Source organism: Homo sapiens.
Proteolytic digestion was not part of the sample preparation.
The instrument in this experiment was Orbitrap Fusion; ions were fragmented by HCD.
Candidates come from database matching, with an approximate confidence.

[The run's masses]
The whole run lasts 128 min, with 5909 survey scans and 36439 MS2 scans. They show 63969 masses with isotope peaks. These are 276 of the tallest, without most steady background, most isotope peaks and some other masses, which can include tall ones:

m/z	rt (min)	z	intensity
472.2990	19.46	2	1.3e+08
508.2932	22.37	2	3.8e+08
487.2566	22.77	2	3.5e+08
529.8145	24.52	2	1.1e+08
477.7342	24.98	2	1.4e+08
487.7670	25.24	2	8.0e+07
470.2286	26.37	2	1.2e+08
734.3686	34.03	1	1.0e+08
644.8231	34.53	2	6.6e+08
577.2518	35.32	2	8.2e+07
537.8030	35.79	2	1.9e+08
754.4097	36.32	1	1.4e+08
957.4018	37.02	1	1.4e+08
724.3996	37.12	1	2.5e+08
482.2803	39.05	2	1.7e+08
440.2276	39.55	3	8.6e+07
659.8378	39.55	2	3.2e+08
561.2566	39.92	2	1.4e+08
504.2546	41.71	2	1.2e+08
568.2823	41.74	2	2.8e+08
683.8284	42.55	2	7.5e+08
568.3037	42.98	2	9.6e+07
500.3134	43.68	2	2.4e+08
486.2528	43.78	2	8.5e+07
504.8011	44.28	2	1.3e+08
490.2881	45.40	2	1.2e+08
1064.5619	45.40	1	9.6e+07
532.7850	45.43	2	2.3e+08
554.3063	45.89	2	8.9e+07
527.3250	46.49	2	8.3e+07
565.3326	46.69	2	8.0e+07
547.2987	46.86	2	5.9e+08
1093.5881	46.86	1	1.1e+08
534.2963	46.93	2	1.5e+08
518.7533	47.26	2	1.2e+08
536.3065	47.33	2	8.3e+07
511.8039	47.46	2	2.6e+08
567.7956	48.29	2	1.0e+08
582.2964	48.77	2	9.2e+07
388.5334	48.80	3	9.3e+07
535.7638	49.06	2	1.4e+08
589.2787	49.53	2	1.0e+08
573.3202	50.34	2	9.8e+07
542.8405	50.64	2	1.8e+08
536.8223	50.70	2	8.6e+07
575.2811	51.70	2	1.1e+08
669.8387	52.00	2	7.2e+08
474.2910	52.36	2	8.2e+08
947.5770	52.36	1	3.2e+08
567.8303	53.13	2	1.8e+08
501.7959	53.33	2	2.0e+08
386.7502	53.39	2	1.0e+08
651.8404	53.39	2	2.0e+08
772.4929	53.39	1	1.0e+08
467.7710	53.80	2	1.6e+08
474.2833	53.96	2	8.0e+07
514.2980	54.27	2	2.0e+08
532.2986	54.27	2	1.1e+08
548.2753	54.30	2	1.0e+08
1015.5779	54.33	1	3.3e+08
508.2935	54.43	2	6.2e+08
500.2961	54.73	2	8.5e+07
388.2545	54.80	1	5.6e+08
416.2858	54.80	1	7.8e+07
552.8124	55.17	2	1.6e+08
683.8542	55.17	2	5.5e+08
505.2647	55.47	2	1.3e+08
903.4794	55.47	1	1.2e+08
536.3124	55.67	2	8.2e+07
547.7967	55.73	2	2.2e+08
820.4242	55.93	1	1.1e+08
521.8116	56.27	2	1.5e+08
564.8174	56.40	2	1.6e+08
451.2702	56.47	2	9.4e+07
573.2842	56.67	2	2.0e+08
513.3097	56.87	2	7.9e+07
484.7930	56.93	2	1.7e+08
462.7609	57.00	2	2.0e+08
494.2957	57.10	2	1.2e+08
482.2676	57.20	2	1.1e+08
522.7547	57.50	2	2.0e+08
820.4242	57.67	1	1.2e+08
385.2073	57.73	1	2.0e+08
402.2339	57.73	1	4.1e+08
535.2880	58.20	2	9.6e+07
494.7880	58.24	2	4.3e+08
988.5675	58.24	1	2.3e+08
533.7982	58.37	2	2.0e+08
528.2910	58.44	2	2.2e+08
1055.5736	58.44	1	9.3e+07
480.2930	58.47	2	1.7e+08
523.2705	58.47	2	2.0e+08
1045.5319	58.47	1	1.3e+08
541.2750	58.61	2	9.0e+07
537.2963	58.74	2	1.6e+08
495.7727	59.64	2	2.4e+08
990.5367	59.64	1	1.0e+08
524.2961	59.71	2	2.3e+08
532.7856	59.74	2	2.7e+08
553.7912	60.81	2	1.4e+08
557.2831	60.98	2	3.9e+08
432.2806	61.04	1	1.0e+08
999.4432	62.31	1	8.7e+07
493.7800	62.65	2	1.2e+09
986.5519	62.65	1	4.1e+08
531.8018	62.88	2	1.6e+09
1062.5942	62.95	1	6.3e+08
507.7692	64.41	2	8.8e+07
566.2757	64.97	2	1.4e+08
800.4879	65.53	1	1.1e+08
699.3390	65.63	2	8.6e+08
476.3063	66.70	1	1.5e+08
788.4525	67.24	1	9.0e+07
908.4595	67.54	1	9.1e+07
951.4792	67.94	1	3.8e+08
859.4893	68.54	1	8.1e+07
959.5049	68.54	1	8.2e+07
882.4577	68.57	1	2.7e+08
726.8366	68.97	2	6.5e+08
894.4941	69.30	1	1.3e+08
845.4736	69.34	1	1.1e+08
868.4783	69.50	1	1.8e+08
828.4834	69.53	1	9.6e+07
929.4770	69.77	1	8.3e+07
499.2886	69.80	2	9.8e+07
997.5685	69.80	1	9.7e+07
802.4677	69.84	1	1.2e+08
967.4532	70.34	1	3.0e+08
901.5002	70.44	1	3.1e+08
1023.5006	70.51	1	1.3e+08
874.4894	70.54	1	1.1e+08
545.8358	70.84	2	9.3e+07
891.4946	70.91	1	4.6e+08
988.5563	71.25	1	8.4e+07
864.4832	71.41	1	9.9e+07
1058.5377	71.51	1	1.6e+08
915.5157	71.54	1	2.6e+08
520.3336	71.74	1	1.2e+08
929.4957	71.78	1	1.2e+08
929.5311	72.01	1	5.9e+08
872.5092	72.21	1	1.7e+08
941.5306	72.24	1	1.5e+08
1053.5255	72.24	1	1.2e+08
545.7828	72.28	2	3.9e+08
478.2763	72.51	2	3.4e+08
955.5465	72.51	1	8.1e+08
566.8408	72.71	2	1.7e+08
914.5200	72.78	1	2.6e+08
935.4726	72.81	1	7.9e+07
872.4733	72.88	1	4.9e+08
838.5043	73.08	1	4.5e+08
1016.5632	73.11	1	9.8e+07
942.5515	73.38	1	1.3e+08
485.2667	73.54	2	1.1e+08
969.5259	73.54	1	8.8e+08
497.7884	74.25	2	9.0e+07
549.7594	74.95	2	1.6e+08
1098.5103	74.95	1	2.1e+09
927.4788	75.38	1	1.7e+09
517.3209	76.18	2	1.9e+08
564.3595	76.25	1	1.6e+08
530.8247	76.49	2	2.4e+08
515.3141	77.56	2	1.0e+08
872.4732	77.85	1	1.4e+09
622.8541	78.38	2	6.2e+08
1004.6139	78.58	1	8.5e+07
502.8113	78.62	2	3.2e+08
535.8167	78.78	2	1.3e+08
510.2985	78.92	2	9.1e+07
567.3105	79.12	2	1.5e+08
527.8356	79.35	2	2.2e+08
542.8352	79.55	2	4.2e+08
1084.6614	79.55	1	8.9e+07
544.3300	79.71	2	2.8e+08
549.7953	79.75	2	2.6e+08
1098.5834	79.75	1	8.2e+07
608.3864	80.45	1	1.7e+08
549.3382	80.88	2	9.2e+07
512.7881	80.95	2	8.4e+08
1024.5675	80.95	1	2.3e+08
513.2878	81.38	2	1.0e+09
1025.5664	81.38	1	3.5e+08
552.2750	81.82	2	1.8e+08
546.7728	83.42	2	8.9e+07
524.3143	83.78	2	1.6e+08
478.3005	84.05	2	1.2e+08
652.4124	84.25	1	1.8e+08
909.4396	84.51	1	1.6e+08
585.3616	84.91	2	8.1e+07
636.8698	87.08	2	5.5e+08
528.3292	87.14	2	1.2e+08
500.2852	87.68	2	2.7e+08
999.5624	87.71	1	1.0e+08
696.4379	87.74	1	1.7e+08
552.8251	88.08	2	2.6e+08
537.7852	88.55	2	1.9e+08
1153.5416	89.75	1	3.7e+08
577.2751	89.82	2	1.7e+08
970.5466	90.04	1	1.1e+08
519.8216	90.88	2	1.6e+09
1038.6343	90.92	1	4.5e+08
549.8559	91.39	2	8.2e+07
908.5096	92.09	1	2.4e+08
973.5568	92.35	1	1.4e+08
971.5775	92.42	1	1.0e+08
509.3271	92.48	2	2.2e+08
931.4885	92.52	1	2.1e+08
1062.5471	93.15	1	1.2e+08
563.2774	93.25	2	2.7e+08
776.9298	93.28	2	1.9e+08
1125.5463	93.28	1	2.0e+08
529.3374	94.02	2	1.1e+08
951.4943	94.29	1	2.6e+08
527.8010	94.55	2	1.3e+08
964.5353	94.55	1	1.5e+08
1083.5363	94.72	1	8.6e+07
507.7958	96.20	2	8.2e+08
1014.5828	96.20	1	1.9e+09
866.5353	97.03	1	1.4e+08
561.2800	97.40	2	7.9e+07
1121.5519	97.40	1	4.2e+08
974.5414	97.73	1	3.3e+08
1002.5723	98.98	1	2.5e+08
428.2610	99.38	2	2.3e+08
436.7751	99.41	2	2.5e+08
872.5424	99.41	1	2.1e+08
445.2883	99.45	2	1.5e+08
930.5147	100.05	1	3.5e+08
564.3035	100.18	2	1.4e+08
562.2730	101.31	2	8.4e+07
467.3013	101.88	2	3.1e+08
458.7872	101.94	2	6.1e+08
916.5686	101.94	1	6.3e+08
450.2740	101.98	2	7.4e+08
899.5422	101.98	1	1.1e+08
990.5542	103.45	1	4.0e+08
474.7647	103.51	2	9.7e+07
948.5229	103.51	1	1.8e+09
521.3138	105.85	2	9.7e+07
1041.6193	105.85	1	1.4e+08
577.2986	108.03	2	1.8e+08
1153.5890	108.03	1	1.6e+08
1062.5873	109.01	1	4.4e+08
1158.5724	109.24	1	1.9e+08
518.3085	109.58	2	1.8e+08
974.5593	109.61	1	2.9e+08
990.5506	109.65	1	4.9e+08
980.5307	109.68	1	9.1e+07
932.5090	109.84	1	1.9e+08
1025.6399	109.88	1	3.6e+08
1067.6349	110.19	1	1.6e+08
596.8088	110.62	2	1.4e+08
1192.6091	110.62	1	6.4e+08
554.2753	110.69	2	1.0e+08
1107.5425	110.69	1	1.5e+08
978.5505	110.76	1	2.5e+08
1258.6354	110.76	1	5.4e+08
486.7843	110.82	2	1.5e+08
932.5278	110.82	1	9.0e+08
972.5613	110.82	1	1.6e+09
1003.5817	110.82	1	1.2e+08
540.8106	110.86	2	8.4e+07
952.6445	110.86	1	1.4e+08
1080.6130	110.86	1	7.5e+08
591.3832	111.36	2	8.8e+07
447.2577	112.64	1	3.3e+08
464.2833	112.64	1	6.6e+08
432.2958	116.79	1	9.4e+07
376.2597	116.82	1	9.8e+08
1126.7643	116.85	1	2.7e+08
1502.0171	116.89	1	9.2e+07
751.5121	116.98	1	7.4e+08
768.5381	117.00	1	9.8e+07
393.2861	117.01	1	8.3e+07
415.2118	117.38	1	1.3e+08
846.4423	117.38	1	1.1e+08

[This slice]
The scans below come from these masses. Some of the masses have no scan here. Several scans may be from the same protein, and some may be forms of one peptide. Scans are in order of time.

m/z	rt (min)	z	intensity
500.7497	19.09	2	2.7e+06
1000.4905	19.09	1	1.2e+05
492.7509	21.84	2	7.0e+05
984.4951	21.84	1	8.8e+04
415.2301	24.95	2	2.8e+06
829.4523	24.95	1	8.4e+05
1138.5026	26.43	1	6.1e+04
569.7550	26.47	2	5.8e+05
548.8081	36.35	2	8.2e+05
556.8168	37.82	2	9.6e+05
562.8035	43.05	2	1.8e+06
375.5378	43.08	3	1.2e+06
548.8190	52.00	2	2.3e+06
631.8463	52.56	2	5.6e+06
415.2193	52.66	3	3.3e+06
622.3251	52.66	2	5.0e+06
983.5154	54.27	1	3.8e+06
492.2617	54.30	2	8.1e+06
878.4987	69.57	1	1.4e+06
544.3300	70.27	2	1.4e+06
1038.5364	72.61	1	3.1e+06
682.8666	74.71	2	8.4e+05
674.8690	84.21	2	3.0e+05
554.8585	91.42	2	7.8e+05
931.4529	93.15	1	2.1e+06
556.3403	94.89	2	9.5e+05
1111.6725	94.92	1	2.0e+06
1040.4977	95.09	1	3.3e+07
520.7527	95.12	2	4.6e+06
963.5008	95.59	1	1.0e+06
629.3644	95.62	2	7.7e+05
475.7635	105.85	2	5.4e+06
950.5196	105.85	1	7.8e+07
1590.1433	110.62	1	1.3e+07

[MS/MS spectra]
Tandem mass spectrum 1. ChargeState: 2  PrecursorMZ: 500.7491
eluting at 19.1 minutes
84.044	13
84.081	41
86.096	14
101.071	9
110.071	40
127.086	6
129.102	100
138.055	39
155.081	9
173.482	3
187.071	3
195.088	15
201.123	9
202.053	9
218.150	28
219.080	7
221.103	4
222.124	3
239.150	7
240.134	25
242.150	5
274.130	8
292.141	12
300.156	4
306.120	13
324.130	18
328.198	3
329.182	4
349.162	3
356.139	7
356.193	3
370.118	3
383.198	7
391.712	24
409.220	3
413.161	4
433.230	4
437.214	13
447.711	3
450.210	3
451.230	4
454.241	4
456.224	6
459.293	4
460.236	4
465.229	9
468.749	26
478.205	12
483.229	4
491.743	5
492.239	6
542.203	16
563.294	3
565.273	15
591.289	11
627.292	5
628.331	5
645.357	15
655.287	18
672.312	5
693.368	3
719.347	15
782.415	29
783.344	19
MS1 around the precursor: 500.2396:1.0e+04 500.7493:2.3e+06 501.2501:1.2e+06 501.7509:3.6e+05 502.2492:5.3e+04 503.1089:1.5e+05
Annotated peaks: 218.150 [y2+], 459.293 [y4+], 645.357 [y6+], 782.415 [y7+], 391.712 [y7++], 465.229 [y8++], 219.080 [b2+], 356.139 [b3+], 413.161 [b4+], 542.203 [b5+], 655.287 [b6+], 783.344 [b7+], 456.224 [b8++], 201.123 [y2-NH3+], 328.198 [y3-H2O+], 329.182 [y3-NH3+], 628.331 [y6-NH3+], 383.198 [y7-NH3++], 433.230 [y8-CH4SO++], 155.081 [b2-CH4SO+], 292.141 [b3-CH4SO+], 349.162 [b4-CH4SO+], 478.205 [b5-CH4SO+], 591.289 [b6-CH4SO+], 719.347 [b7-CH4SO+], 447.711 [b8-NH3++], 627.292 [a6+], 468.749 [p-CH4SO++], 491.743 [p-H2O++], 492.239 [p-NH3++], 300.156 [GEL internal], 306.120 [HGE-H2O internal], 324.130 [HGE internal], 437.214 [HGEL internal], 84.044 [immonium E-H2O], 84.081 [immonium K-NH3], 86.096 [immonium L/I], 101.071 [immonium Q], 110.071 [immonium H]
Putative IDs: {"AM[Oxidation]HGELQKA": "secure"}

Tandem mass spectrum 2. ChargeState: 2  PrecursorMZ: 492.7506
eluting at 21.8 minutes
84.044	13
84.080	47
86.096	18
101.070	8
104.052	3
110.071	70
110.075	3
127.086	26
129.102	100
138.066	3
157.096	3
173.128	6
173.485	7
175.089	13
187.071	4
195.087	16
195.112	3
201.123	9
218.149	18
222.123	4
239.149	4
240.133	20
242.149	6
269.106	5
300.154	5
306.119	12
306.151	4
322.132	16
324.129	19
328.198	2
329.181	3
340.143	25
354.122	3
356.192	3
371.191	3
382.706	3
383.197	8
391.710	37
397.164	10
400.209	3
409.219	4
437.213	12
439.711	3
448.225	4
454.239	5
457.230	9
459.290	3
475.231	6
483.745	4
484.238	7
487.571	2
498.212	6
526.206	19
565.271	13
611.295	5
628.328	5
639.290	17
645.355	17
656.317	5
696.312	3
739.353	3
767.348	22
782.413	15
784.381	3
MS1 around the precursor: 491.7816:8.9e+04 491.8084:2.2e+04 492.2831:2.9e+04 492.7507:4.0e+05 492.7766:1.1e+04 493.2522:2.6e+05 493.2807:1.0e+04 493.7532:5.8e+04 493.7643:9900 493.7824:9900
Relative to scan 1, this peptide measures about 16.00 Da lighter. The peaks in common include scan 1's y2+, y4+, y6+, y7+ and y7++. Moved by the same mass: that scan's b3+ to 340.143, b4+ to 397.164, b5+ to 526.206, b6+ to 639.290, b7+ to 767.348.
Annotated peaks: 218.149 [y2+], 459.290 [y4+], 645.355 [y6+], 782.413 [y7+], 391.710 [y7++], 457.230 [y8++], 340.143 [b3+], 397.164 [b4+], 526.206 [b5+], 639.290 [b6+], 767.348 [b7+], 448.225 [b8++], 201.123 [y2-NH3+], 328.198 [y3-H2O+], 329.181 [y3-NH3+], 628.328 [y6-NH3+], 382.706 [y7-H2O++], 383.197 [y7-NH3++], 322.132 [b3-H2O+], 439.711 [b8-NH3++], 175.089 [a2+], 498.212 [a5+], 611.295 [a6+], 739.353 [a7+], 483.745 [p-H2O++], 484.238 [p-NH3++], 187.071 [GE internal], 195.087 [HG internal], 242.149 [LQ internal], 269.106 [MH internal], 300.154 [GEL internal], 306.119 [HGE-H2O internal], 324.129 [HGE internal], 371.191 [ELQ internal], 437.213 [HGEL internal], 84.044 [immonium E-H2O], 84.080 [immonium K-NH3], 86.096 [immonium L/I], 101.070 [immonium Q], 104.052 [immonium M], 110.071 [immonium H]
Putative IDs: {"AMHGELQKA": "secure"}

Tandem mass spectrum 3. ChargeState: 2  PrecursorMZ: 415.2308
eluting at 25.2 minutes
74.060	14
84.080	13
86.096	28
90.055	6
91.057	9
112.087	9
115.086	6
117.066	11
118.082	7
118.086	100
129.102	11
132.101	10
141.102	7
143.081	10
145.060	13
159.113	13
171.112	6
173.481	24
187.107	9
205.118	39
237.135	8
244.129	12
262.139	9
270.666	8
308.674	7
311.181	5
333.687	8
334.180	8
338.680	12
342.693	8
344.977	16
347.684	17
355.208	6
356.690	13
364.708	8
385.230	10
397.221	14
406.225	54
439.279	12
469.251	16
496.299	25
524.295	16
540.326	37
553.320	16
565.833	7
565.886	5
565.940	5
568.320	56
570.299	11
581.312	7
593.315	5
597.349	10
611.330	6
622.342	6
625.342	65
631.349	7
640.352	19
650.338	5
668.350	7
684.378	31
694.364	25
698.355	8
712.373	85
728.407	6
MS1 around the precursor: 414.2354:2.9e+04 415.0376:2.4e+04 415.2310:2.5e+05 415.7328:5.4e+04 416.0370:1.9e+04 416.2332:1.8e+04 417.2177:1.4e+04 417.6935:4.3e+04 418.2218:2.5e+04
Annotated peaks: 118.086 [y1+], 205.118 [y2+], 262.139 [y3+], 631.349 [y7+], 728.407 [y8+], 364.708 [y8++], 355.208 [b3+], 469.251 [b5+], 568.320 [b6+], 625.342 [b7+], 712.373 [b8+], 356.690 [b8++], 187.107 [y2-H2O+], 244.129 [y3-H2O+], 694.364 [b8-H2O+], 347.684 [b8-H2O++], 74.060 [a1+], 171.112 [a2+], 540.326 [a6+], 597.349 [a7+], 684.378 [a8+], 406.225 [p-H2O++], 117.066 [GS-CO internal], 145.060 [GS internal], 311.181 [PRG internal], 524.295 [PRGGVG internal], 112.087 [immonium R-NH3]
Putative IDs: {"TPRGGVGSV": "secure"}

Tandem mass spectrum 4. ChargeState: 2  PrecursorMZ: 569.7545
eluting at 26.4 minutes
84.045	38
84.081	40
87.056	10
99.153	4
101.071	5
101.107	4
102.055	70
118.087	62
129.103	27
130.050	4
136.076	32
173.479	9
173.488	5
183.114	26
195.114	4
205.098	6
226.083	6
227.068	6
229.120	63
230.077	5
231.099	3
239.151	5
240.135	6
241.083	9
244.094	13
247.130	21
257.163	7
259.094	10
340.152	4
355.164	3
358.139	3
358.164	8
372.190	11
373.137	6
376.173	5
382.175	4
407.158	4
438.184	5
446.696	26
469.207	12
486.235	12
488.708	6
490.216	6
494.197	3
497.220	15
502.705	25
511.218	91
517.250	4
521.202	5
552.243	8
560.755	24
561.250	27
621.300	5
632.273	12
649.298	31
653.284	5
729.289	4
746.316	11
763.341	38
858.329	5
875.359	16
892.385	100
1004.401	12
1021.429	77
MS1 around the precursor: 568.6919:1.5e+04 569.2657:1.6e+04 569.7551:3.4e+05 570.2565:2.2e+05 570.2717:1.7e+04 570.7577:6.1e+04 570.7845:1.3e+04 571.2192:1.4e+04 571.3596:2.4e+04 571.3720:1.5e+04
Annotated peaks: 118.087 [y1+], 247.130 [y2+], 376.173 [y3+], 490.216 [y4+], 653.284 [y5+], 257.163 [b2+], 372.190 [b3+], 486.235 [b4+], 649.298 [b5+], 763.341 [b6+], 382.175 [b6++], 892.385 [b7+], 446.696 [b7++], 1021.429 [b8+], 511.218 [b8++], 229.120 [y2-H2O+], 358.164 [y3-H2O+], 239.151 [b2-H2O+], 240.135 [b2-NH3+], 355.164 [b3-NH3+], 469.207 [b4-NH3+], 632.273 [b5-NH3+], 746.316 [b6-NH3+], 875.359 [b7-NH3+], 438.184 [b7-NH3++], 1004.401 [b8-NH3+], 502.705 [b8-NH3++], 101.107 [a1+], 621.300 [a5+], 560.755 [p-H2O++], 561.250 [p-NH3++], 230.077 [DN internal], 231.099 [EE-CO internal], 241.083 [EE-H2O internal], 244.094 [QD internal], 259.094 [EE internal], 358.139 [QDN internal], 373.137 [NEE internal], 407.158 [YNE internal], 521.202 [QDNY internal], 84.045 [immonium E-H2O], 84.081 [immonium K-NH3], 87.056 [immonium N], 101.071 [immonium Q], 102.055 [immonium E], 136.076 [immonium Y]
Putative IDs: {"KQDNYNEEV": "secure"}

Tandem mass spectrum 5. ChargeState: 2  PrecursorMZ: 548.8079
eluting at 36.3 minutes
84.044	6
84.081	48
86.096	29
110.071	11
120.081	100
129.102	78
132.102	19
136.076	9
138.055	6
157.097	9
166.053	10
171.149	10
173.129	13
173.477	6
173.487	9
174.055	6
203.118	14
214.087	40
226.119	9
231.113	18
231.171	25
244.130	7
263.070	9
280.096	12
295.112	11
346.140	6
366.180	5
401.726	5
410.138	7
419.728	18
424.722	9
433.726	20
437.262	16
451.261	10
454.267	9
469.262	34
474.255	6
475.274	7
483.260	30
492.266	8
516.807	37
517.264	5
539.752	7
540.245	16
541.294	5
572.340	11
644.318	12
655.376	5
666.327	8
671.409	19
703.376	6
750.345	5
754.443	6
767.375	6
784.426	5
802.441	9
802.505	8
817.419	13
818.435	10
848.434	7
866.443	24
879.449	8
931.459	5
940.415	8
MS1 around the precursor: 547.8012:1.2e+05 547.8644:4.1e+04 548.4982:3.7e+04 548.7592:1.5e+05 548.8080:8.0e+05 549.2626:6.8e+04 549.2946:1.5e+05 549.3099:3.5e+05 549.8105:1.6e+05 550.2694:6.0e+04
Annotated peaks: 132.102 [y1+], 231.171 [y2+], 802.505 [y7+], 475.274 [y8++], 295.112 [b2+], 410.138 [b3+], 666.327 [b5+], 767.375 [b6+], 866.443 [b7+], 433.726 [b7++], 483.260 [b8++], 231.113 [b2-CH4SO+], 346.140 [b3-CH4SO+], 703.376 [b6-CH4SO+], 750.345 [b6-NH3+], 802.441 [b7-CH4SO+], 848.434 [b7-H2O+], 424.722 [b7-H2O++], 474.255 [b8-H2O++], 516.807 [p-CH4SO++], 84.081 [immonium K-NH3], 86.096 [immonium L/I], 120.081 [immonium F]
Putative IDs: {"FM[Oxidation]DKKTVVL": "secure"}

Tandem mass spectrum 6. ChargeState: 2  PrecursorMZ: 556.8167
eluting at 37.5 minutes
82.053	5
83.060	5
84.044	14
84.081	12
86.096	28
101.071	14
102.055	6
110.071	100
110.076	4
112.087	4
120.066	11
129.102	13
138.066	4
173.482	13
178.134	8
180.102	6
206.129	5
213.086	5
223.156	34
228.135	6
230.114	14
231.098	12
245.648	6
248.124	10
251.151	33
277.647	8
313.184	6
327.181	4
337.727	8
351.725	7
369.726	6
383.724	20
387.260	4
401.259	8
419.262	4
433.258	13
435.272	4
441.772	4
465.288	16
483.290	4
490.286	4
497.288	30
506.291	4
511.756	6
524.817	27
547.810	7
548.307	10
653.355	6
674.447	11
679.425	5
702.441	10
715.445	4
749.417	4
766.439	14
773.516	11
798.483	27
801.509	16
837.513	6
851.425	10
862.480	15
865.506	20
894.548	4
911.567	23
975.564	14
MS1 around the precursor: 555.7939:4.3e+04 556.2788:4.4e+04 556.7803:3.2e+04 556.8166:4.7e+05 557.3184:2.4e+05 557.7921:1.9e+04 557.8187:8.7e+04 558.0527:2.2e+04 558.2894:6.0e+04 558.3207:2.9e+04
Annotated peaks: 120.066 [y1+], 248.124 [y2+], 715.445 [y6+], 862.480 [y7+], 975.564 [y8+], 251.151 [b2+], 277.647 [b4++], 653.355 [b5+], 327.181 [b5++], 766.439 [b6+], 383.724 [b6++], 865.506 [b7+], 433.258 [b7++], 497.288 [b8++], 102.055 [y1-H2O+], 230.114 [y2-H2O+], 231.098 [y2-NH3+], 798.483 [y7-CH4SO+], 911.567 [y8-CH4SO+], 490.286 [b4-CH4SO+], 702.441 [b6-CH4SO+], 749.417 [b6-NH3+], 801.509 [b7-CH4SO+], 223.156 [a2+], 837.513 [a7+], 524.817 [p-CH4SO++], 547.810 [p-H2O++], 548.307 [p-NH3++], 228.135 [VQ internal], 84.044 [immonium Q-NH3], 86.096 [immonium L/I], 101.071 [immonium Q], 110.071 [immonium H], 112.087 [immonium R-NH3]
Putative IDs: {"HLM[Oxidation]RVLVQT": "secure"}

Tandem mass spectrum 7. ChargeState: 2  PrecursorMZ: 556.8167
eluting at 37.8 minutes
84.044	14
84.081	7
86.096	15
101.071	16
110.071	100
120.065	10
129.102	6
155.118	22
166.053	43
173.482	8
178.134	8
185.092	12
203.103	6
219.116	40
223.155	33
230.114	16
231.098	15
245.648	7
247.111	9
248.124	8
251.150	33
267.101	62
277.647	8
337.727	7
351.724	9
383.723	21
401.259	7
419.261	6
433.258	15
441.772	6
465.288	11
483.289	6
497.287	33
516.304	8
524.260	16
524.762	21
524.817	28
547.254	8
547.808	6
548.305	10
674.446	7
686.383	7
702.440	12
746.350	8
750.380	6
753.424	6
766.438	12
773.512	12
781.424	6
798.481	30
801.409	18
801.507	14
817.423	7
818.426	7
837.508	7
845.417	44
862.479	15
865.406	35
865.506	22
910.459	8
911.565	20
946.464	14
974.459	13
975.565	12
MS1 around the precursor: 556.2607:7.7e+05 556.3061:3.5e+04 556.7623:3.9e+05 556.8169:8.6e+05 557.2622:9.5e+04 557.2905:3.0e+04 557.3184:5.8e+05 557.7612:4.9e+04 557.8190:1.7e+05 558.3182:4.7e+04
The same precursor as scan 6 and at about the same time. Recurring here: scan 6's b6++, b7+, b7++, b8++, y1+, y2+, y7+ and y8+.
Annotated peaks: 120.065 [y1+], 248.124 [y2+], 862.479 [y7+], 975.565 [y8+], 251.150 [b2+], 277.647 [b4++], 766.438 [b6+], 383.723 [b6++], 865.506 [b7+], 433.258 [b7++], 497.287 [b8++], 230.114 [y2-H2O+], 231.098 [y2-NH3+], 798.481 [y7-CH4SO+], 911.565 [y8-CH4SO+], 702.440 [b6-CH4SO+], 801.507 [b7-CH4SO+], 223.155 [a2+], 837.508 [a7+], 524.817 [p-CH4SO++], 547.808 [p-H2O++], 548.305 [p-NH3++], 84.044 [immonium Q-NH3], 86.096 [immonium L/I], 101.071 [immonium Q], 110.071 [immonium H]
Putative IDs: {"HLM[Oxidation]RVLVQT": "secure"}

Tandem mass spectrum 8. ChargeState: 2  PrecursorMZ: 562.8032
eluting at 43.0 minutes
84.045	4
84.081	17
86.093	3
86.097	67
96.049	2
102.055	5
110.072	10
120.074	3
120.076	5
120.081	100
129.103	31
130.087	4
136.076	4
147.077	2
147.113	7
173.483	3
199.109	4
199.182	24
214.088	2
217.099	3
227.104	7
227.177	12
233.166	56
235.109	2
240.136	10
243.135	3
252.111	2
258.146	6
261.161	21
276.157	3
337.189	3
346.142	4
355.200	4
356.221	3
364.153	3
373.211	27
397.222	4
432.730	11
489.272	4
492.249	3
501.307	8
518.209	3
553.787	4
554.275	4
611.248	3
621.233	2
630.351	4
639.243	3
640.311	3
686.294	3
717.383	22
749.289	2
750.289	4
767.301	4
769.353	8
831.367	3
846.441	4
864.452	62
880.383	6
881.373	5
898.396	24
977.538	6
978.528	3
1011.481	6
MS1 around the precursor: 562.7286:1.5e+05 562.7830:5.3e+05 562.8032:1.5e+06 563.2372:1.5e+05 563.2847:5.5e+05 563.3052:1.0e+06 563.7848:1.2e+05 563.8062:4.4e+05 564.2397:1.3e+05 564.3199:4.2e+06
Annotated peaks: 147.113 [y1+], 276.157 [y2+], 373.211 [y3+], 501.307 [y4+], 630.351 [y5+], 717.383 [y6+], 864.452 [y7+], 432.730 [y7++], 977.538 [y8+], 489.272 [y8++], 261.161 [b2+], 129.103 [y1-H2O+], 130.087 [y1-NH3+], 258.146 [y2-H2O+], 355.200 [y3-H2O+], 846.441 [y7-H2O+], 233.166 [a2+], 199.109 [PE-CO internal], 217.099 [FS-H2O internal], 227.104 [PE internal], 235.109 [FS internal], 346.142 [FSE-H2O internal], 364.153 [FSE internal], 492.249 [FSEK internal], 84.045 [immonium E-H2O], 84.081 [immonium K-NH3], 86.097 [immonium L/I], 102.055 [immonium E], 120.081 [immonium F]
Putative IDs: {"FLFSEKPEK": "secure"}
Probably mixed in: LLEEENHQL (2+, m/z 562.78): 227.177 [b2+], 356.221 [b3+], 397.222 [y3+], 640.311 [y5+], 769.353 [y6+], 898.396 [y7+], 1011.481 [y8+]

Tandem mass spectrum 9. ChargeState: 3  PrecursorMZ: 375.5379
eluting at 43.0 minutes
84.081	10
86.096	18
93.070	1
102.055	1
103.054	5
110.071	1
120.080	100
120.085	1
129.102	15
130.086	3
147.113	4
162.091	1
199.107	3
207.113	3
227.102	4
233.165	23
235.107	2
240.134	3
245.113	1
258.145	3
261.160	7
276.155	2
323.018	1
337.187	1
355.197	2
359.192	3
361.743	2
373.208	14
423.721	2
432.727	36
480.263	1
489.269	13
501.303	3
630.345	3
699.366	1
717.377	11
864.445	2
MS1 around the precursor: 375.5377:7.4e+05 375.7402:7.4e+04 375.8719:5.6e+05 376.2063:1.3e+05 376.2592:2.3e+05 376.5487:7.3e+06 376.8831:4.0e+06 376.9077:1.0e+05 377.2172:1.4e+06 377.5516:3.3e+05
The same neutral mass as scan 8, in a different charge state and at about the same time. Shared peaks include scan 8's y2+, y3+, y4+, y5+, y6+, y7+, y7++ and y8++.
Annotated peaks: 147.113 [y1+], 276.155 [y2+], 373.208 [y3+], 501.303 [y4+], 630.345 [y5+], 717.377 [y6+], 359.192 [y6++], 864.445 [y7+], 432.727 [y7++], 489.269 [y8++], 261.160 [b2+], 129.102 [y1-H2O+], 130.086 [y1-NH3+], 258.145 [y2-H2O+], 355.197 [y3-H2O+], 699.366 [y6-H2O+], 423.721 [y7-H2O++], 480.263 [y8-H2O++], 233.165 [a2+], 199.107 [PE-CO internal], 207.113 [FS-CO internal], 227.102 [PE internal], 235.107 [FS internal], 84.081 [immonium K-NH3], 86.096 [immonium L/I], 102.055 [immonium E], 120.080 [immonium F]
Putative IDs: {"FLFSEKPEK": "secure"}

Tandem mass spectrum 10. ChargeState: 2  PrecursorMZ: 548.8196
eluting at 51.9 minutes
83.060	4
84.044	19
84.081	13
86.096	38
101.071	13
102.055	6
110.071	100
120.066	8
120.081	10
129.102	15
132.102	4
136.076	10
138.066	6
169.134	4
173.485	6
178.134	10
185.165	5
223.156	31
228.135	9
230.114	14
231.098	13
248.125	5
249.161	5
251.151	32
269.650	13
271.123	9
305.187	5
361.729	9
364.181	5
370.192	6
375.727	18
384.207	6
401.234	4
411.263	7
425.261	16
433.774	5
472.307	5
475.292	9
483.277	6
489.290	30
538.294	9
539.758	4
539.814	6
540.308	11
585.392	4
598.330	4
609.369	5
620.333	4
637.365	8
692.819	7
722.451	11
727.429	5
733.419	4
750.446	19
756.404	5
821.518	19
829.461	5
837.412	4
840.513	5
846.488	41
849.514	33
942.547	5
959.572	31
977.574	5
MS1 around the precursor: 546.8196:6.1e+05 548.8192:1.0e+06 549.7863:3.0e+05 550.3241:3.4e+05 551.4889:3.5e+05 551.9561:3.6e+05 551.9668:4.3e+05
Compared with scan 6, the neutral mass is about 15.99 Da lighter. The peaks in common include that scan's b2+, y1+ and y2+. Shifted by that mass, divided by the ion's charge: that scan's b4++ to 269.650, b5+ to 637.365, b6+ to 750.446, b6++ to 375.727, b7+ to 849.514.
Annotated peaks: 120.066 [y1+], 248.125 [y2+], 846.488 [y7+], 959.572 [y8+], 251.151 [b2+], 538.294 [b4+], 269.650 [b4++], 637.365 [b5+], 750.446 [b6+], 375.727 [b6++], 849.514 [b7+], 425.261 [b7++], 977.574 [b8+], 489.290 [b8++], 102.055 [y1-H2O+], 230.114 [y2-H2O+], 231.098 [y2-NH3+], 829.461 [y7-NH3+], 942.547 [y8-NH3+], 364.181 [b3-H2O+], 620.333 [b5-NH3+], 733.419 [b6-NH3+], 223.156 [a2+], 609.369 [a5+], 722.451 [a6+], 821.518 [a7+], 539.814 [p-H2O++], 540.308 [p-NH3++], 228.135 [VQ internal], 401.234 [LMR internal], 84.044 [immonium Q-NH3], 86.096 [immonium L/I], 101.071 [immonium Q], 110.071 [immonium H]
Putative IDs: {"HLMRVLVQT": "secure"}

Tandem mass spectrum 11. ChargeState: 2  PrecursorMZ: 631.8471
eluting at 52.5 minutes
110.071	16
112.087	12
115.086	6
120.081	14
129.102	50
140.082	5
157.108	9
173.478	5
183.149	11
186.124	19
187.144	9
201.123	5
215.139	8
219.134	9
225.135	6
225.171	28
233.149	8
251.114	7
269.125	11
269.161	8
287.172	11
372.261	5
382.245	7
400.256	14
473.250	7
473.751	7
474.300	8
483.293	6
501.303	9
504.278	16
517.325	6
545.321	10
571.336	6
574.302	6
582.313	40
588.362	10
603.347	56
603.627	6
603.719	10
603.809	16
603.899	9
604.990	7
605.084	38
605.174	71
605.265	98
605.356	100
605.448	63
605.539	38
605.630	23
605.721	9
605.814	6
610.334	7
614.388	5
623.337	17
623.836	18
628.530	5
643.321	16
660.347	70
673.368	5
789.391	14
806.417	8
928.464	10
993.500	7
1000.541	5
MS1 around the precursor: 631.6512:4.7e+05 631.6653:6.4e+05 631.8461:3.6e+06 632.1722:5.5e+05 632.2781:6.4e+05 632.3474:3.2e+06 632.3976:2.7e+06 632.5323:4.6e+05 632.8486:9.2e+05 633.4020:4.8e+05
Annotated peaks: 219.134 [y2+], 474.300 [y4+], 603.347 [y5+], 993.500 [y9+], 545.321 [b5+], 660.347 [b6+], 789.391 [b7+], 473.250 [b8++], 201.123 [y2-H2O+], 643.321 [b6-NH3+], 928.464 [b8-NH3+], 517.325 [a5+], 623.337 [p-NH3++], 112.087 [immonium R-NH3], 120.081 [immonium F], 473.751 [b8++ isotope], 623.836 [p-NH3++ isotope]
Putative IDs: {"RIAGFDERVTV": "secure"}

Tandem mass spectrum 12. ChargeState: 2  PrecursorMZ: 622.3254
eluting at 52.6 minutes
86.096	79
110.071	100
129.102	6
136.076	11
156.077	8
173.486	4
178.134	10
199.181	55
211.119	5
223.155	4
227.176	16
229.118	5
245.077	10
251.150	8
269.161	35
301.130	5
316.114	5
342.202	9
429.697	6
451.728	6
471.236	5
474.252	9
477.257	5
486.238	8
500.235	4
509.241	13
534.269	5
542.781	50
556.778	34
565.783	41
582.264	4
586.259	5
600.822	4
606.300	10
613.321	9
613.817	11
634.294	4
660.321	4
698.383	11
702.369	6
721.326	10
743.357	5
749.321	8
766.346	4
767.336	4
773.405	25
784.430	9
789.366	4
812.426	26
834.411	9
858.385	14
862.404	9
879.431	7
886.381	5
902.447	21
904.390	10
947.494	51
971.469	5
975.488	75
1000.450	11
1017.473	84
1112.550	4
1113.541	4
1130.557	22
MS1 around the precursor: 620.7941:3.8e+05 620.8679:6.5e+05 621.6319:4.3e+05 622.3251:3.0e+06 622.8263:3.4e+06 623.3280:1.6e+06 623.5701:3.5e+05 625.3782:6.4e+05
Annotated peaks: 269.161 [y2+], 702.369 [y5+], 773.405 [y6+], 902.447 [y7+], 451.728 [y7++], 1017.473 [y8+], 509.241 [y8++], 1130.557 [y9+], 565.783 [y9++], 227.176 [b2+], 342.202 [b3+], 698.383 [b6+], 812.426 [b7+], 975.488 [b8+], 1112.550 [b9+], 556.778 [b9++], 251.150 [y2-H2O+], 1000.450 [y8-NH3+], 500.235 [y8-H2O++], 1113.541 [y9-NH3+], 199.181 [a2+], 784.430 [a7+], 947.494 [a8+], 613.321 [p-H2O++], 613.817 [p-NH3++], 229.118 [LD internal], 245.077 [DE internal], 301.130 [YH internal], 316.114 [DEA internal], 86.096 [immonium L/I], 110.071 [immonium H], 136.076 [immonium Y]
Putative IDs: {"LLDEARNYHL": "secure"}

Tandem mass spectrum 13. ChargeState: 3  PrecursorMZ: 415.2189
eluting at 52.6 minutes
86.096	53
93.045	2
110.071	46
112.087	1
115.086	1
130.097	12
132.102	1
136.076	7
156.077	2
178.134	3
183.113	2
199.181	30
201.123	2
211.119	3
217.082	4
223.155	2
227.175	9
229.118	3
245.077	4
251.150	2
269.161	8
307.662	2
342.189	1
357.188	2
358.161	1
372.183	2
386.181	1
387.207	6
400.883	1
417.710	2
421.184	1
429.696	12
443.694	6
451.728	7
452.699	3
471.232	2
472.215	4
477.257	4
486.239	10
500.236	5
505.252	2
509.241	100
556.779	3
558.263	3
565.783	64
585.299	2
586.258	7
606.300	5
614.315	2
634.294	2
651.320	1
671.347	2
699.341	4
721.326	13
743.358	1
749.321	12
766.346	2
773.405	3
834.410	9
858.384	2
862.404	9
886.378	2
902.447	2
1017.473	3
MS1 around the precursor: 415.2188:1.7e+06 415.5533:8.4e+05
The same neutral mass as scan 12, in a different charge state and at about the same time. Recurring here: scan 12's b9++, y2+, y6+, y7+, y7++, y8+, y8++ and y9++.
Annotated peaks: 132.102 [y1+], 269.161 [y2+], 773.405 [y6+], 387.207 [y6++], 902.447 [y7+], 451.728 [y7++], 1017.473 [y8+], 509.241 [y8++], 565.783 [y9++], 227.175 [b2+], 556.779 [b9++], 251.150 [y2-H2O+], 500.236 [y8-H2O++], 199.181 [a2+], 201.123 [LD-CO internal], 217.082 [DE-CO internal], 229.118 [LD internal], 245.077 [DE internal], 342.189 [ARN internal], 357.188 [EAR internal], 358.161 [LDE internal], 471.232 [EARN internal], 472.215 [DEAR internal], 505.252 [ARNY internal], 86.096 [immonium L/I], 110.071 [immonium H], 112.087 [immonium R-NH3], 136.076 [immonium Y]
Putative IDs: {"LLDEARNYHL": "secure"}

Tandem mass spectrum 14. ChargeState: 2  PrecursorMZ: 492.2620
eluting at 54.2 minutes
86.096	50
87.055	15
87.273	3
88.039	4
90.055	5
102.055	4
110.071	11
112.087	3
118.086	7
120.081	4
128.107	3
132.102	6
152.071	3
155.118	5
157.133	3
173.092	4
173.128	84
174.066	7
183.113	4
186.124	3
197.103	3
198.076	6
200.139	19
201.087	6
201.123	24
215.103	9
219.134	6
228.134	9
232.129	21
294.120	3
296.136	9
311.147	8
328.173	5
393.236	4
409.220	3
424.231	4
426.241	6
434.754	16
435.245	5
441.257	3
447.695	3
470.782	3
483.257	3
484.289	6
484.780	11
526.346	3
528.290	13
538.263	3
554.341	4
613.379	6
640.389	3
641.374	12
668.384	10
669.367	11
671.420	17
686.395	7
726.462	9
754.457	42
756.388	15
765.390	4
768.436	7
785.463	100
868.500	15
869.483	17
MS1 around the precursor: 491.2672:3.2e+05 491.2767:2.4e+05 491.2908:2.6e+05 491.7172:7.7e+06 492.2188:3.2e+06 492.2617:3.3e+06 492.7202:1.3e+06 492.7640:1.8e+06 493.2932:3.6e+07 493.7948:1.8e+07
Annotated peaks: 132.102 [y1+], 219.134 [y2+], 756.388 [y7+], 435.245 [y8++], 228.134 [b2+], 765.390 [b7+], 201.123 [y2-H2O+], 87.055 [a1+], 200.139 [a2+], 483.257 [p-H2O++], 296.136 [SAH internal], 409.220 [LSAH internal], 86.096 [immonium L/I], 102.055 [immonium E], 110.071 [immonium H]
Putative IDs: {"NLSAHIESL": "secure"}

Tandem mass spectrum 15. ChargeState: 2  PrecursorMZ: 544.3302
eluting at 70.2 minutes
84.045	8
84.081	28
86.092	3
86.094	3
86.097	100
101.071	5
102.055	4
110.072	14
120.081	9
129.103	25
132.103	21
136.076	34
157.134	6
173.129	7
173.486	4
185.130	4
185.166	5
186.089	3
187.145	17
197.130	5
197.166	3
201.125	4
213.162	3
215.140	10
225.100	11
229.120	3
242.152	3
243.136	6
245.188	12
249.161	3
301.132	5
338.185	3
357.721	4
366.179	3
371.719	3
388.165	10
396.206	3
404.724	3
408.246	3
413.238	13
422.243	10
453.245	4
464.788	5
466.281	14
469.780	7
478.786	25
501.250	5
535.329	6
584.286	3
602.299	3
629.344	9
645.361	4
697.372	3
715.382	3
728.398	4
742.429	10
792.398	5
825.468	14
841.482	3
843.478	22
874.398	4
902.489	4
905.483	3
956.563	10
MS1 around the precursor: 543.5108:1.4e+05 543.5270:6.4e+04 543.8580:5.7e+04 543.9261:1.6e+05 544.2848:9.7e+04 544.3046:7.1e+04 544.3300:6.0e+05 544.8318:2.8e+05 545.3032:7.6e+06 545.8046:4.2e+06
Annotated peaks: 132.103 [y1+], 245.188 [y2+], 466.281 [b4+], 629.344 [b5+], 742.429 [b6+], 371.719 [b6++], 843.478 [b7+], 422.243 [b7++], 956.563 [b8+], 478.786 [b8++], 825.468 [b7-H2O+], 413.238 [b7-H2O++], 469.780 [b8-H2O++], 535.329 [p-H2O++], 173.129 [LS-CO internal], 187.145 [LT-CO internal], 197.130 [LT-H2O internal], 201.125 [LS internal], 215.140 [LT internal], 225.100 [SH internal], 301.132 [HY internal], 338.185 [LSH internal], 388.165 [SHY internal], 501.250 [LSHY internal], 84.081 [immonium K-NH3], 86.097 [immonium L/I], 110.072 [immonium H], 136.076 [immonium Y]
Putative IDs: {"KLSHYLTLL": "secure"}

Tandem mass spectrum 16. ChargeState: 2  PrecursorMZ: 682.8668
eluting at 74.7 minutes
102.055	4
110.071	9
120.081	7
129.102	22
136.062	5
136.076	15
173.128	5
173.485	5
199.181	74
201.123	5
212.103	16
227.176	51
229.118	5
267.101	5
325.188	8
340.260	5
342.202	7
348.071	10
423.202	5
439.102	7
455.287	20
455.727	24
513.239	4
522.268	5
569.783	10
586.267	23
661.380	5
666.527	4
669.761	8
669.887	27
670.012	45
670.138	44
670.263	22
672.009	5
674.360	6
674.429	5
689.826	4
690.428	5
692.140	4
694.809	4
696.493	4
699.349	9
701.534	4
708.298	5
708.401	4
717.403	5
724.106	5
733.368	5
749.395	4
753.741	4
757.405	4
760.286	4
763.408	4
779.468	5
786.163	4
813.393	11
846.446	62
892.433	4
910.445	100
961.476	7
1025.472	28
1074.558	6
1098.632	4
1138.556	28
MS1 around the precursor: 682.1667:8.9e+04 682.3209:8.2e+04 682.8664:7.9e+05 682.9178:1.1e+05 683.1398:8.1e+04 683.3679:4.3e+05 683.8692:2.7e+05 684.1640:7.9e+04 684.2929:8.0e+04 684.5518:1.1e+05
Annotated peaks: 267.101 [y2+], 423.202 [y3+], 586.267 [y4+], 699.349 [y5+], 813.393 [y6+], 910.445 [y7+], 455.727 [y7++], 1025.472 [y8+], 513.239 [y8++], 1138.556 [y9+], 569.783 [y9++], 227.176 [b2+], 340.260 [b3+], 455.287 [b4+], 779.468 [b7+], 1098.632 [b9+], 102.055 [y1-CH4SO+], 522.268 [y4-CH4SO+], 749.395 [y6-CH4SO+], 846.446 [y7-CH4SO+], 892.433 [y7-H2O+], 961.476 [y8-CH4SO+], 1074.558 [y9-CH4SO+], 199.181 [a2+], 201.123 [LD-CO internal], 212.103 [PN internal], 229.118 [LD internal], 325.188 [PNI internal], 342.202 [LLD internal], 136.076 [immonium Y]
Putative IDs: {"LLLDPNIYRTM[Oxidation]": "secure"}

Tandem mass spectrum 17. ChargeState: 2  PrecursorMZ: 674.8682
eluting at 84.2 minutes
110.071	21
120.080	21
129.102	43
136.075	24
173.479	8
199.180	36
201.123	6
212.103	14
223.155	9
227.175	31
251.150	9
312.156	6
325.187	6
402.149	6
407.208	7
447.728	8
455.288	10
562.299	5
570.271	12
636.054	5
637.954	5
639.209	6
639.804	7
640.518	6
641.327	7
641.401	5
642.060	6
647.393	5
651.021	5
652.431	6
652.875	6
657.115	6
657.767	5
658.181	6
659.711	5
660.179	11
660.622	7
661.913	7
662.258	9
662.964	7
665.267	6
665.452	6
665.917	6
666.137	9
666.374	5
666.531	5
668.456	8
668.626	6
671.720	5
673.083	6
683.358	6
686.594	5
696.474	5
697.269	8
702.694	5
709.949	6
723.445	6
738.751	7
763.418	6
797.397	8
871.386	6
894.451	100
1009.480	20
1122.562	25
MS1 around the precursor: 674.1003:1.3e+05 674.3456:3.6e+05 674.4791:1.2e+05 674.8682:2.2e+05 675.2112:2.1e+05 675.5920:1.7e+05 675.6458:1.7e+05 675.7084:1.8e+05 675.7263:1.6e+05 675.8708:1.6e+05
Compared with scan 16, this peptide measures about 16.00 Da lighter. The peaks in common include that scan's b2+ and b4+. Shifted by that mass: scan 16's y3+ to 407.208, y4+ to 570.271, y5+ to 683.358, y6+ to 797.397, y7+ to 894.451.
Annotated peaks: 407.208 [y3+], 570.271 [y4+], 683.358 [y5+], 797.397 [y6+], 894.451 [y7+], 447.728 [y7++], 1009.480 [y8+], 1122.562 [y9+], 227.175 [b2+], 455.288 [b4+], 666.374 [b6+], 199.180 [a2+], 212.103 [PN internal], 325.187 [PNI internal], 136.075 [immonium Y]
Putative IDs: {"LLLDPNIYRTM": "secure"}

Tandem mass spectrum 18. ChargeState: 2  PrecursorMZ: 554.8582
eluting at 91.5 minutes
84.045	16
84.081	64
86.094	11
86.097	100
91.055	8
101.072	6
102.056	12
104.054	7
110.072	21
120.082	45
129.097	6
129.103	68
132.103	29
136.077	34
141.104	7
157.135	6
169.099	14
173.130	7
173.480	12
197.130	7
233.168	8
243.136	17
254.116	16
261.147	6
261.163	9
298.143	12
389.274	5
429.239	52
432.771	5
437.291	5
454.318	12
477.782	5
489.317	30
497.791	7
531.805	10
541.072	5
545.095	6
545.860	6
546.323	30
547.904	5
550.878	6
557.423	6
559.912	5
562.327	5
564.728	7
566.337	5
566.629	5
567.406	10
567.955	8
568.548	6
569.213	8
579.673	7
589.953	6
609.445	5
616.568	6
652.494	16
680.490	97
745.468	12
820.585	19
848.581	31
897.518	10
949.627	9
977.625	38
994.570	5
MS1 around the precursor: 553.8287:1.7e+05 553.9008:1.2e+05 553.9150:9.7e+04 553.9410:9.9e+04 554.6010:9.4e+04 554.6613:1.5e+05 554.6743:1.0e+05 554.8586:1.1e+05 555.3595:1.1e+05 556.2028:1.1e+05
Annotated peaks: 132.103 [y1+], 261.147 [y2+], 429.239 [y4+], 454.318 [b4+], 567.406 [b5+], 680.490 [b6+], 389.274 [b7++], 848.581 [b8+], 977.625 [b9+], 489.317 [b9++], 243.136 [y2-H2O+], 437.291 [b4-NH3+], 157.135 [a2+], 652.494 [a6+], 820.585 [a8+], 949.627 [a9+], 545.860 [p-H2O++], 141.104 [PA-CO internal], 169.099 [PA internal], 298.143 [PAE internal], 84.045 [immonium E-H2O], 86.097 [immonium L/I], 102.056 [immonium E]
Putative IDs: {"ALLRLLPAEL": "secure"}

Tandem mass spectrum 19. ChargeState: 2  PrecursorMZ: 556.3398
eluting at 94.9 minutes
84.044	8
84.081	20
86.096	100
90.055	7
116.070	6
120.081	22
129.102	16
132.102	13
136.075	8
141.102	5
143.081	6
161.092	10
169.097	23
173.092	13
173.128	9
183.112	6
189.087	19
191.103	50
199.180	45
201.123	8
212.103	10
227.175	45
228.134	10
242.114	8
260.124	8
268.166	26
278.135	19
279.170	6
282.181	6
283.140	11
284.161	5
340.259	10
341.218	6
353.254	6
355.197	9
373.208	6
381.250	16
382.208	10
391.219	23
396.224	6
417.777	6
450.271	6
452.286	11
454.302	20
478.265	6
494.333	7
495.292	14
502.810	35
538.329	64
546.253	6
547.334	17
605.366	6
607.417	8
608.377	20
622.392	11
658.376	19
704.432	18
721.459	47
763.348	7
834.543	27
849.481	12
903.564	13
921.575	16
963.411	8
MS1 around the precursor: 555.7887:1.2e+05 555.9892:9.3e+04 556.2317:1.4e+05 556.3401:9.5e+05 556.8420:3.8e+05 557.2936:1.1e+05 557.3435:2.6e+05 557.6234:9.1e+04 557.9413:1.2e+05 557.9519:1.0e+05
Annotated peaks: 90.055 [y1+], 191.103 [y2+], 278.135 [y3+], 391.219 [y4+], 658.376 [y7+], 227.175 [b2+], 340.259 [b3+], 454.302 [b4+], 622.392 [b6+], 721.459 [b7+], 834.543 [b8+], 921.575 [b9+], 173.092 [y2-H2O+], 260.124 [y3-H2O+], 373.208 [y4-H2O+], 605.366 [b6-NH3+], 704.432 [b7-NH3+], 903.564 [b9-H2O+], 199.180 [a2+], 547.334 [p-H2O++], 141.102 [PA-CO internal], 161.092 [ST-CO internal], 169.097 [PA internal], 173.128 [LS-CO internal], 183.112 [LS-H2O internal], 189.087 [ST internal], 201.123 [LS internal], 212.103 [NP internal], 228.134 [LN internal], 268.166 [PAV internal], 283.140 [NPA internal], 341.218 [LLN internal], 381.250 [PAVL internal], 382.208 [NPAV internal], 396.224 [LNPA internal], 86.096 [immonium L/I]
Putative IDs: {"LLLNPAVLSTA": "secure"}

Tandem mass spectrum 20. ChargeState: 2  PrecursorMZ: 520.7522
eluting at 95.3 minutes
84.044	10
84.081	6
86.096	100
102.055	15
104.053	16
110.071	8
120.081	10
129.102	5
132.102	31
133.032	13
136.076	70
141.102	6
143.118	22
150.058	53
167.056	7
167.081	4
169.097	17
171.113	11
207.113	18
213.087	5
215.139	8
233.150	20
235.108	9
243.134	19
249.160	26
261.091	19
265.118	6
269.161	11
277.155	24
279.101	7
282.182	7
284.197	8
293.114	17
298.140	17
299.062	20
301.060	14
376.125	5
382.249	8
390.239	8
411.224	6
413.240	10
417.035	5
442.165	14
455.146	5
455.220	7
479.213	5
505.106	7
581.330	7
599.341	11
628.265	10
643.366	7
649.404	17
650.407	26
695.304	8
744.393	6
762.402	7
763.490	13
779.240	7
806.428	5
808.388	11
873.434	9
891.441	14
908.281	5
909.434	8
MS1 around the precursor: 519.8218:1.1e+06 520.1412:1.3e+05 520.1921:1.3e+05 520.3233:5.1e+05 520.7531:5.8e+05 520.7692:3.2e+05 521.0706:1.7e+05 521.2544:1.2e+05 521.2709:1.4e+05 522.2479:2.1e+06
Annotated peaks: 150.058 [y1+], 279.101 [y2+], 442.165 [y3+], 628.265 [y5+], 171.113 [b2+], 284.197 [b3+], 413.240 [b4+], 599.341 [b6+], 762.402 [b7+], 891.441 [b8+], 261.091 [y2-H2O+], 581.330 [b6-H2O+], 744.393 [b7-H2O+], 873.434 [b8-H2O+], 143.118 [a2+], 215.139 [LE-CO internal], 243.134 [LE internal], 265.118 [YE-CO internal], 293.114 [YE internal], 479.213 [ESVY internal], 84.044 [immonium E-H2O], 86.096 [immonium L/I], 102.055 [immonium E], 104.053 [immonium M], 136.076 [immonium Y]
Putative IDs: {"GLLESVYEM": "secure"}

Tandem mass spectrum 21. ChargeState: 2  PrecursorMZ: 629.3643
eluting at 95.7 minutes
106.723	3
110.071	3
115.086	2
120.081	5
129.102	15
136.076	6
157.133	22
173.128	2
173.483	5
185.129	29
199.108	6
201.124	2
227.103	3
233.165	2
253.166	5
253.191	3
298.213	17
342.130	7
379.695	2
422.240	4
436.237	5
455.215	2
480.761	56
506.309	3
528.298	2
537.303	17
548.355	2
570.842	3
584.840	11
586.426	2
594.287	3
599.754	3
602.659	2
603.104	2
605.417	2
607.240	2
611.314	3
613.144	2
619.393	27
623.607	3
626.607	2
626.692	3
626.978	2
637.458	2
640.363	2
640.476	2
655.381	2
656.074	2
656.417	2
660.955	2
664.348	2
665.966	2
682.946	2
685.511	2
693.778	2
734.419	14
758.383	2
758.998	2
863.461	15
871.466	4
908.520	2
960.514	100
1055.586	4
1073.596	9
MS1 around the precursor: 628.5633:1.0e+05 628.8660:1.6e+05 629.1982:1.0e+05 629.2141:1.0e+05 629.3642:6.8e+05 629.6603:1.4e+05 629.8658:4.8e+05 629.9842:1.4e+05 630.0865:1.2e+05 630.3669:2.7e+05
Annotated peaks: 506.309 [y4+], 619.393 [y5+], 734.419 [y6+], 863.461 [y7+], 960.514 [y8+], 480.761 [y8++], 1073.596 [y9+], 537.303 [y9++], 185.129 [b2+], 298.213 [b3+], 908.520 [b8+], 1055.586 [b9+], 528.298 [b9++], 584.840 [b10++], 157.133 [a2+], 199.108 [PE-CO internal], 227.103 [PE internal], 342.130 [PED internal], 455.215 [LPED internal], 611.314 [PEDLR internal], 758.383 [PEDLRF internal], 120.081 [immonium F]
Putative IDs: {"ALLPEDLRFLA": "secure"}

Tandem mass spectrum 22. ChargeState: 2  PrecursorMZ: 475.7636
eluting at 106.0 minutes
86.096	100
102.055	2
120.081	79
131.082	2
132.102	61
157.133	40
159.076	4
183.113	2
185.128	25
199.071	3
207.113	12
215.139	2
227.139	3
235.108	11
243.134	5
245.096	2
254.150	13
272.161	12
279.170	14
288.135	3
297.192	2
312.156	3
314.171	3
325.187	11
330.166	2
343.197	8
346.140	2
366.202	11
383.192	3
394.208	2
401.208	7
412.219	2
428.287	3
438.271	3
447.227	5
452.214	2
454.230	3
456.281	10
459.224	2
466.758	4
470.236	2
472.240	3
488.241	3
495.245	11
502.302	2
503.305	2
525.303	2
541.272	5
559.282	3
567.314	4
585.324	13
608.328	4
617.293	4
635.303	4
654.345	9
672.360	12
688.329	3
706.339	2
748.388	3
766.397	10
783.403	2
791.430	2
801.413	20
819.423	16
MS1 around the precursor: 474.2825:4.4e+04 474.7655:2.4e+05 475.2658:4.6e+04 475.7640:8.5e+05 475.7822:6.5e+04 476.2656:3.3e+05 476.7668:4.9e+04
Annotated peaks: 132.102 [y1+], 279.170 [y2+], 366.202 [y3+], 495.245 [y4+], 608.328 [y5+], 766.397 [y7+], 185.128 [b2+], 272.161 [b3+], 343.197 [b4+], 456.281 [b5+], 585.324 [b6+], 672.360 [b7+], 819.423 [b8+], 748.388 [y7-H2O+], 254.150 [b3-H2O+], 325.187 [b4-H2O+], 438.271 [b5-H2O+], 567.314 [b6-H2O+], 654.345 [b7-H2O+], 801.413 [b8-H2O+], 157.133 [a2+], 428.287 [a5+], 791.430 [a8+], 466.758 [p-H2O++], 131.082 [SA-CO internal], 159.076 [SA internal], 207.113 [SF-CO internal], 215.139 [LE-CO internal], 235.108 [SF internal], 243.134 [LE internal], 312.156 [LES-H2O internal], 314.171 [ALE internal], 330.166 [LES internal], 86.096 [immonium L/I], 102.055 [immonium E], 120.081 [immonium F]
Putative IDs: {"ALSALESFL": "secure"}

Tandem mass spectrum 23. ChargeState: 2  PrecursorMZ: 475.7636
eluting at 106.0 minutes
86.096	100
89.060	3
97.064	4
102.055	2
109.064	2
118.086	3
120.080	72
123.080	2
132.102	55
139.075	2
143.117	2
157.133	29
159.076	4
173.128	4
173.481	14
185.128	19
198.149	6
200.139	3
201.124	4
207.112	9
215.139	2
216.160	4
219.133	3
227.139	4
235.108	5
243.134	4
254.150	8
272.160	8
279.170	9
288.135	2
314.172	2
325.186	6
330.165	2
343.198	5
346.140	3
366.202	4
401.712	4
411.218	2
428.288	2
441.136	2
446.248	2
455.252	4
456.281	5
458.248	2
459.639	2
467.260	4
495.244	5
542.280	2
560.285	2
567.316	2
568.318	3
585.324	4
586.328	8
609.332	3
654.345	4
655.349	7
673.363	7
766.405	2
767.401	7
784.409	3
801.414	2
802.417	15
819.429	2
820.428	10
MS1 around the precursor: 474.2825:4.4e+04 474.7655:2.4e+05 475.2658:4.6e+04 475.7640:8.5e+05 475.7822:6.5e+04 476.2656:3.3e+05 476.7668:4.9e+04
The same precursor as scan 22 and at about the same time. Recurring here: that scan's b4+, b5+, b6+, b8+, y1+, y2+, y3+ and y4+.
Annotated peaks: 132.102 [y1+], 279.170 [y2+], 366.202 [y3+], 495.244 [y4+], 185.128 [b2+], 272.160 [b3+], 343.198 [b4+], 456.281 [b5+], 585.324 [b6+], 819.429 [b8+], 254.150 [b3-H2O+], 325.186 [b4-H2O+], 567.316 [b6-H2O+], 654.345 [b7-H2O+], 801.414 [b8-H2O+], 157.133 [a2+], 428.288 [a5+], 159.076 [SA internal], 173.128 [LS-CO internal], 201.124 [LS internal], 207.112 [SF-CO internal], 215.139 [LE-CO internal], 235.108 [SF internal], 243.134 [LE internal], 314.172 [ALE internal], 330.165 [LES internal], 86.096 [immonium L/I], 102.055 [immonium E], 120.080 [immonium F]
Putative IDs: {"ALSALESFL": "secure"}

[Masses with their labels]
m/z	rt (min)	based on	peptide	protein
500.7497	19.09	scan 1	AM[Oxidation]HGELQKA	PRKDC
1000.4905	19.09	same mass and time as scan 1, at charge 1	AM[Oxidation]HGELQKA	PRKDC
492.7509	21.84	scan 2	AMHGELQKA	PRKDC
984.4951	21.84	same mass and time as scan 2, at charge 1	AMHGELQKA	PRKDC
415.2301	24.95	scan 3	TPRGGVGSV	KLHL8
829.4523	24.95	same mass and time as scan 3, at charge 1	TPRGGVGSV	KLHL8
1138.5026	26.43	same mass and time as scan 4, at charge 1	KQDNYNEEV	ASCC3
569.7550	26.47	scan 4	KQDNYNEEV	ASCC3
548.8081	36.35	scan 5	FM[Oxidation]DKKTVVL	LRRC14
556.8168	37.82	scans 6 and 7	HLM[Oxidation]RVLVQT	PRKDC
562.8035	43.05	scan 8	FLFSEKPEK	PRKDC
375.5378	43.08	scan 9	FLFSEKPEK	PRKDC
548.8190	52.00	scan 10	HLMRVLVQT	PRKDC
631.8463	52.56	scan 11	RIAGFDERVTV	PRKDC
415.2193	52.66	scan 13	LLDEARNYHL	KLHL8
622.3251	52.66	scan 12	LLDEARNYHL	KLHL8
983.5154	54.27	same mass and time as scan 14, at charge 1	NLSAHIESL	AEBP2
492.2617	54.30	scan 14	NLSAHIESL	AEBP2
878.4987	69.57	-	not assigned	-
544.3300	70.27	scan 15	KLSHYLTLL	ASCC3
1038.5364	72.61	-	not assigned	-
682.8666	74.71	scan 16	LLLDPNIYRTM[Oxidation]	AEBP2
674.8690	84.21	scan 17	LLLDPNIYRTM	AEBP2
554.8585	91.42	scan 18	ALLRLLPAEL	PRKDC
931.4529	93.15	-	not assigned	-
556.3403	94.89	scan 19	LLLNPAVLSTA	PRKDC
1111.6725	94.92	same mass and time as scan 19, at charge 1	LLLNPAVLSTA	PRKDC
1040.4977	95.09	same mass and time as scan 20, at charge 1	GLLESVYEM	PRKDC
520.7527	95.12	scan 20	GLLESVYEM	PRKDC
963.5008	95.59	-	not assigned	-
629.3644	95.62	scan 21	ALLPEDLRFLA	LRRC14
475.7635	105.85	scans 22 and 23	ALSALESFL	PRKDC
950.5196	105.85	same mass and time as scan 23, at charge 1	ALSALESFL	PRKDC
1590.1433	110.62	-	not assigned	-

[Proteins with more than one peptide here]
- Scans 1, 2, 6, 7, 8, 9, 10, 11, 18, 19, 20, 22 and 23: 8 peptides of DNA-dependent protein kinase catalytic subunit (PRKDC, P78527). These scans cover residues 312-320, 1367-1375, 1531-1541, 1796-1804, 1965-1973, 2896-2905, 3068-3076 and 3718-3728 of its 4128 residues.
- Scans 3, 12 and 13: 2 peptides of Kelch-like protein 8 (KLHL8, Q9P2G9). These scans cover residues 285-294 and 448-456 of its 620 residues.
- Scans 4 and 15: 2 peptides of Activating signal cointegrator 1 complex subunit 3 (ASCC3, Q8N3C0). These scans cover residues 18-26 and 872-880 of its 2202 residues.
- Scans 5 and 21: 2 peptides of Leucine-rich repeat-containing protein 14 (LRRC14, Q15048). These scans cover residues 39-47 and 320-330 of its 493 residues.
- Scans 14, 16 and 17: 2 peptides of Zinc finger protein AEBP2 (AEBP2, Q6ZN18). These scans cover residues 414-422 and 486-496 of its 517 residues.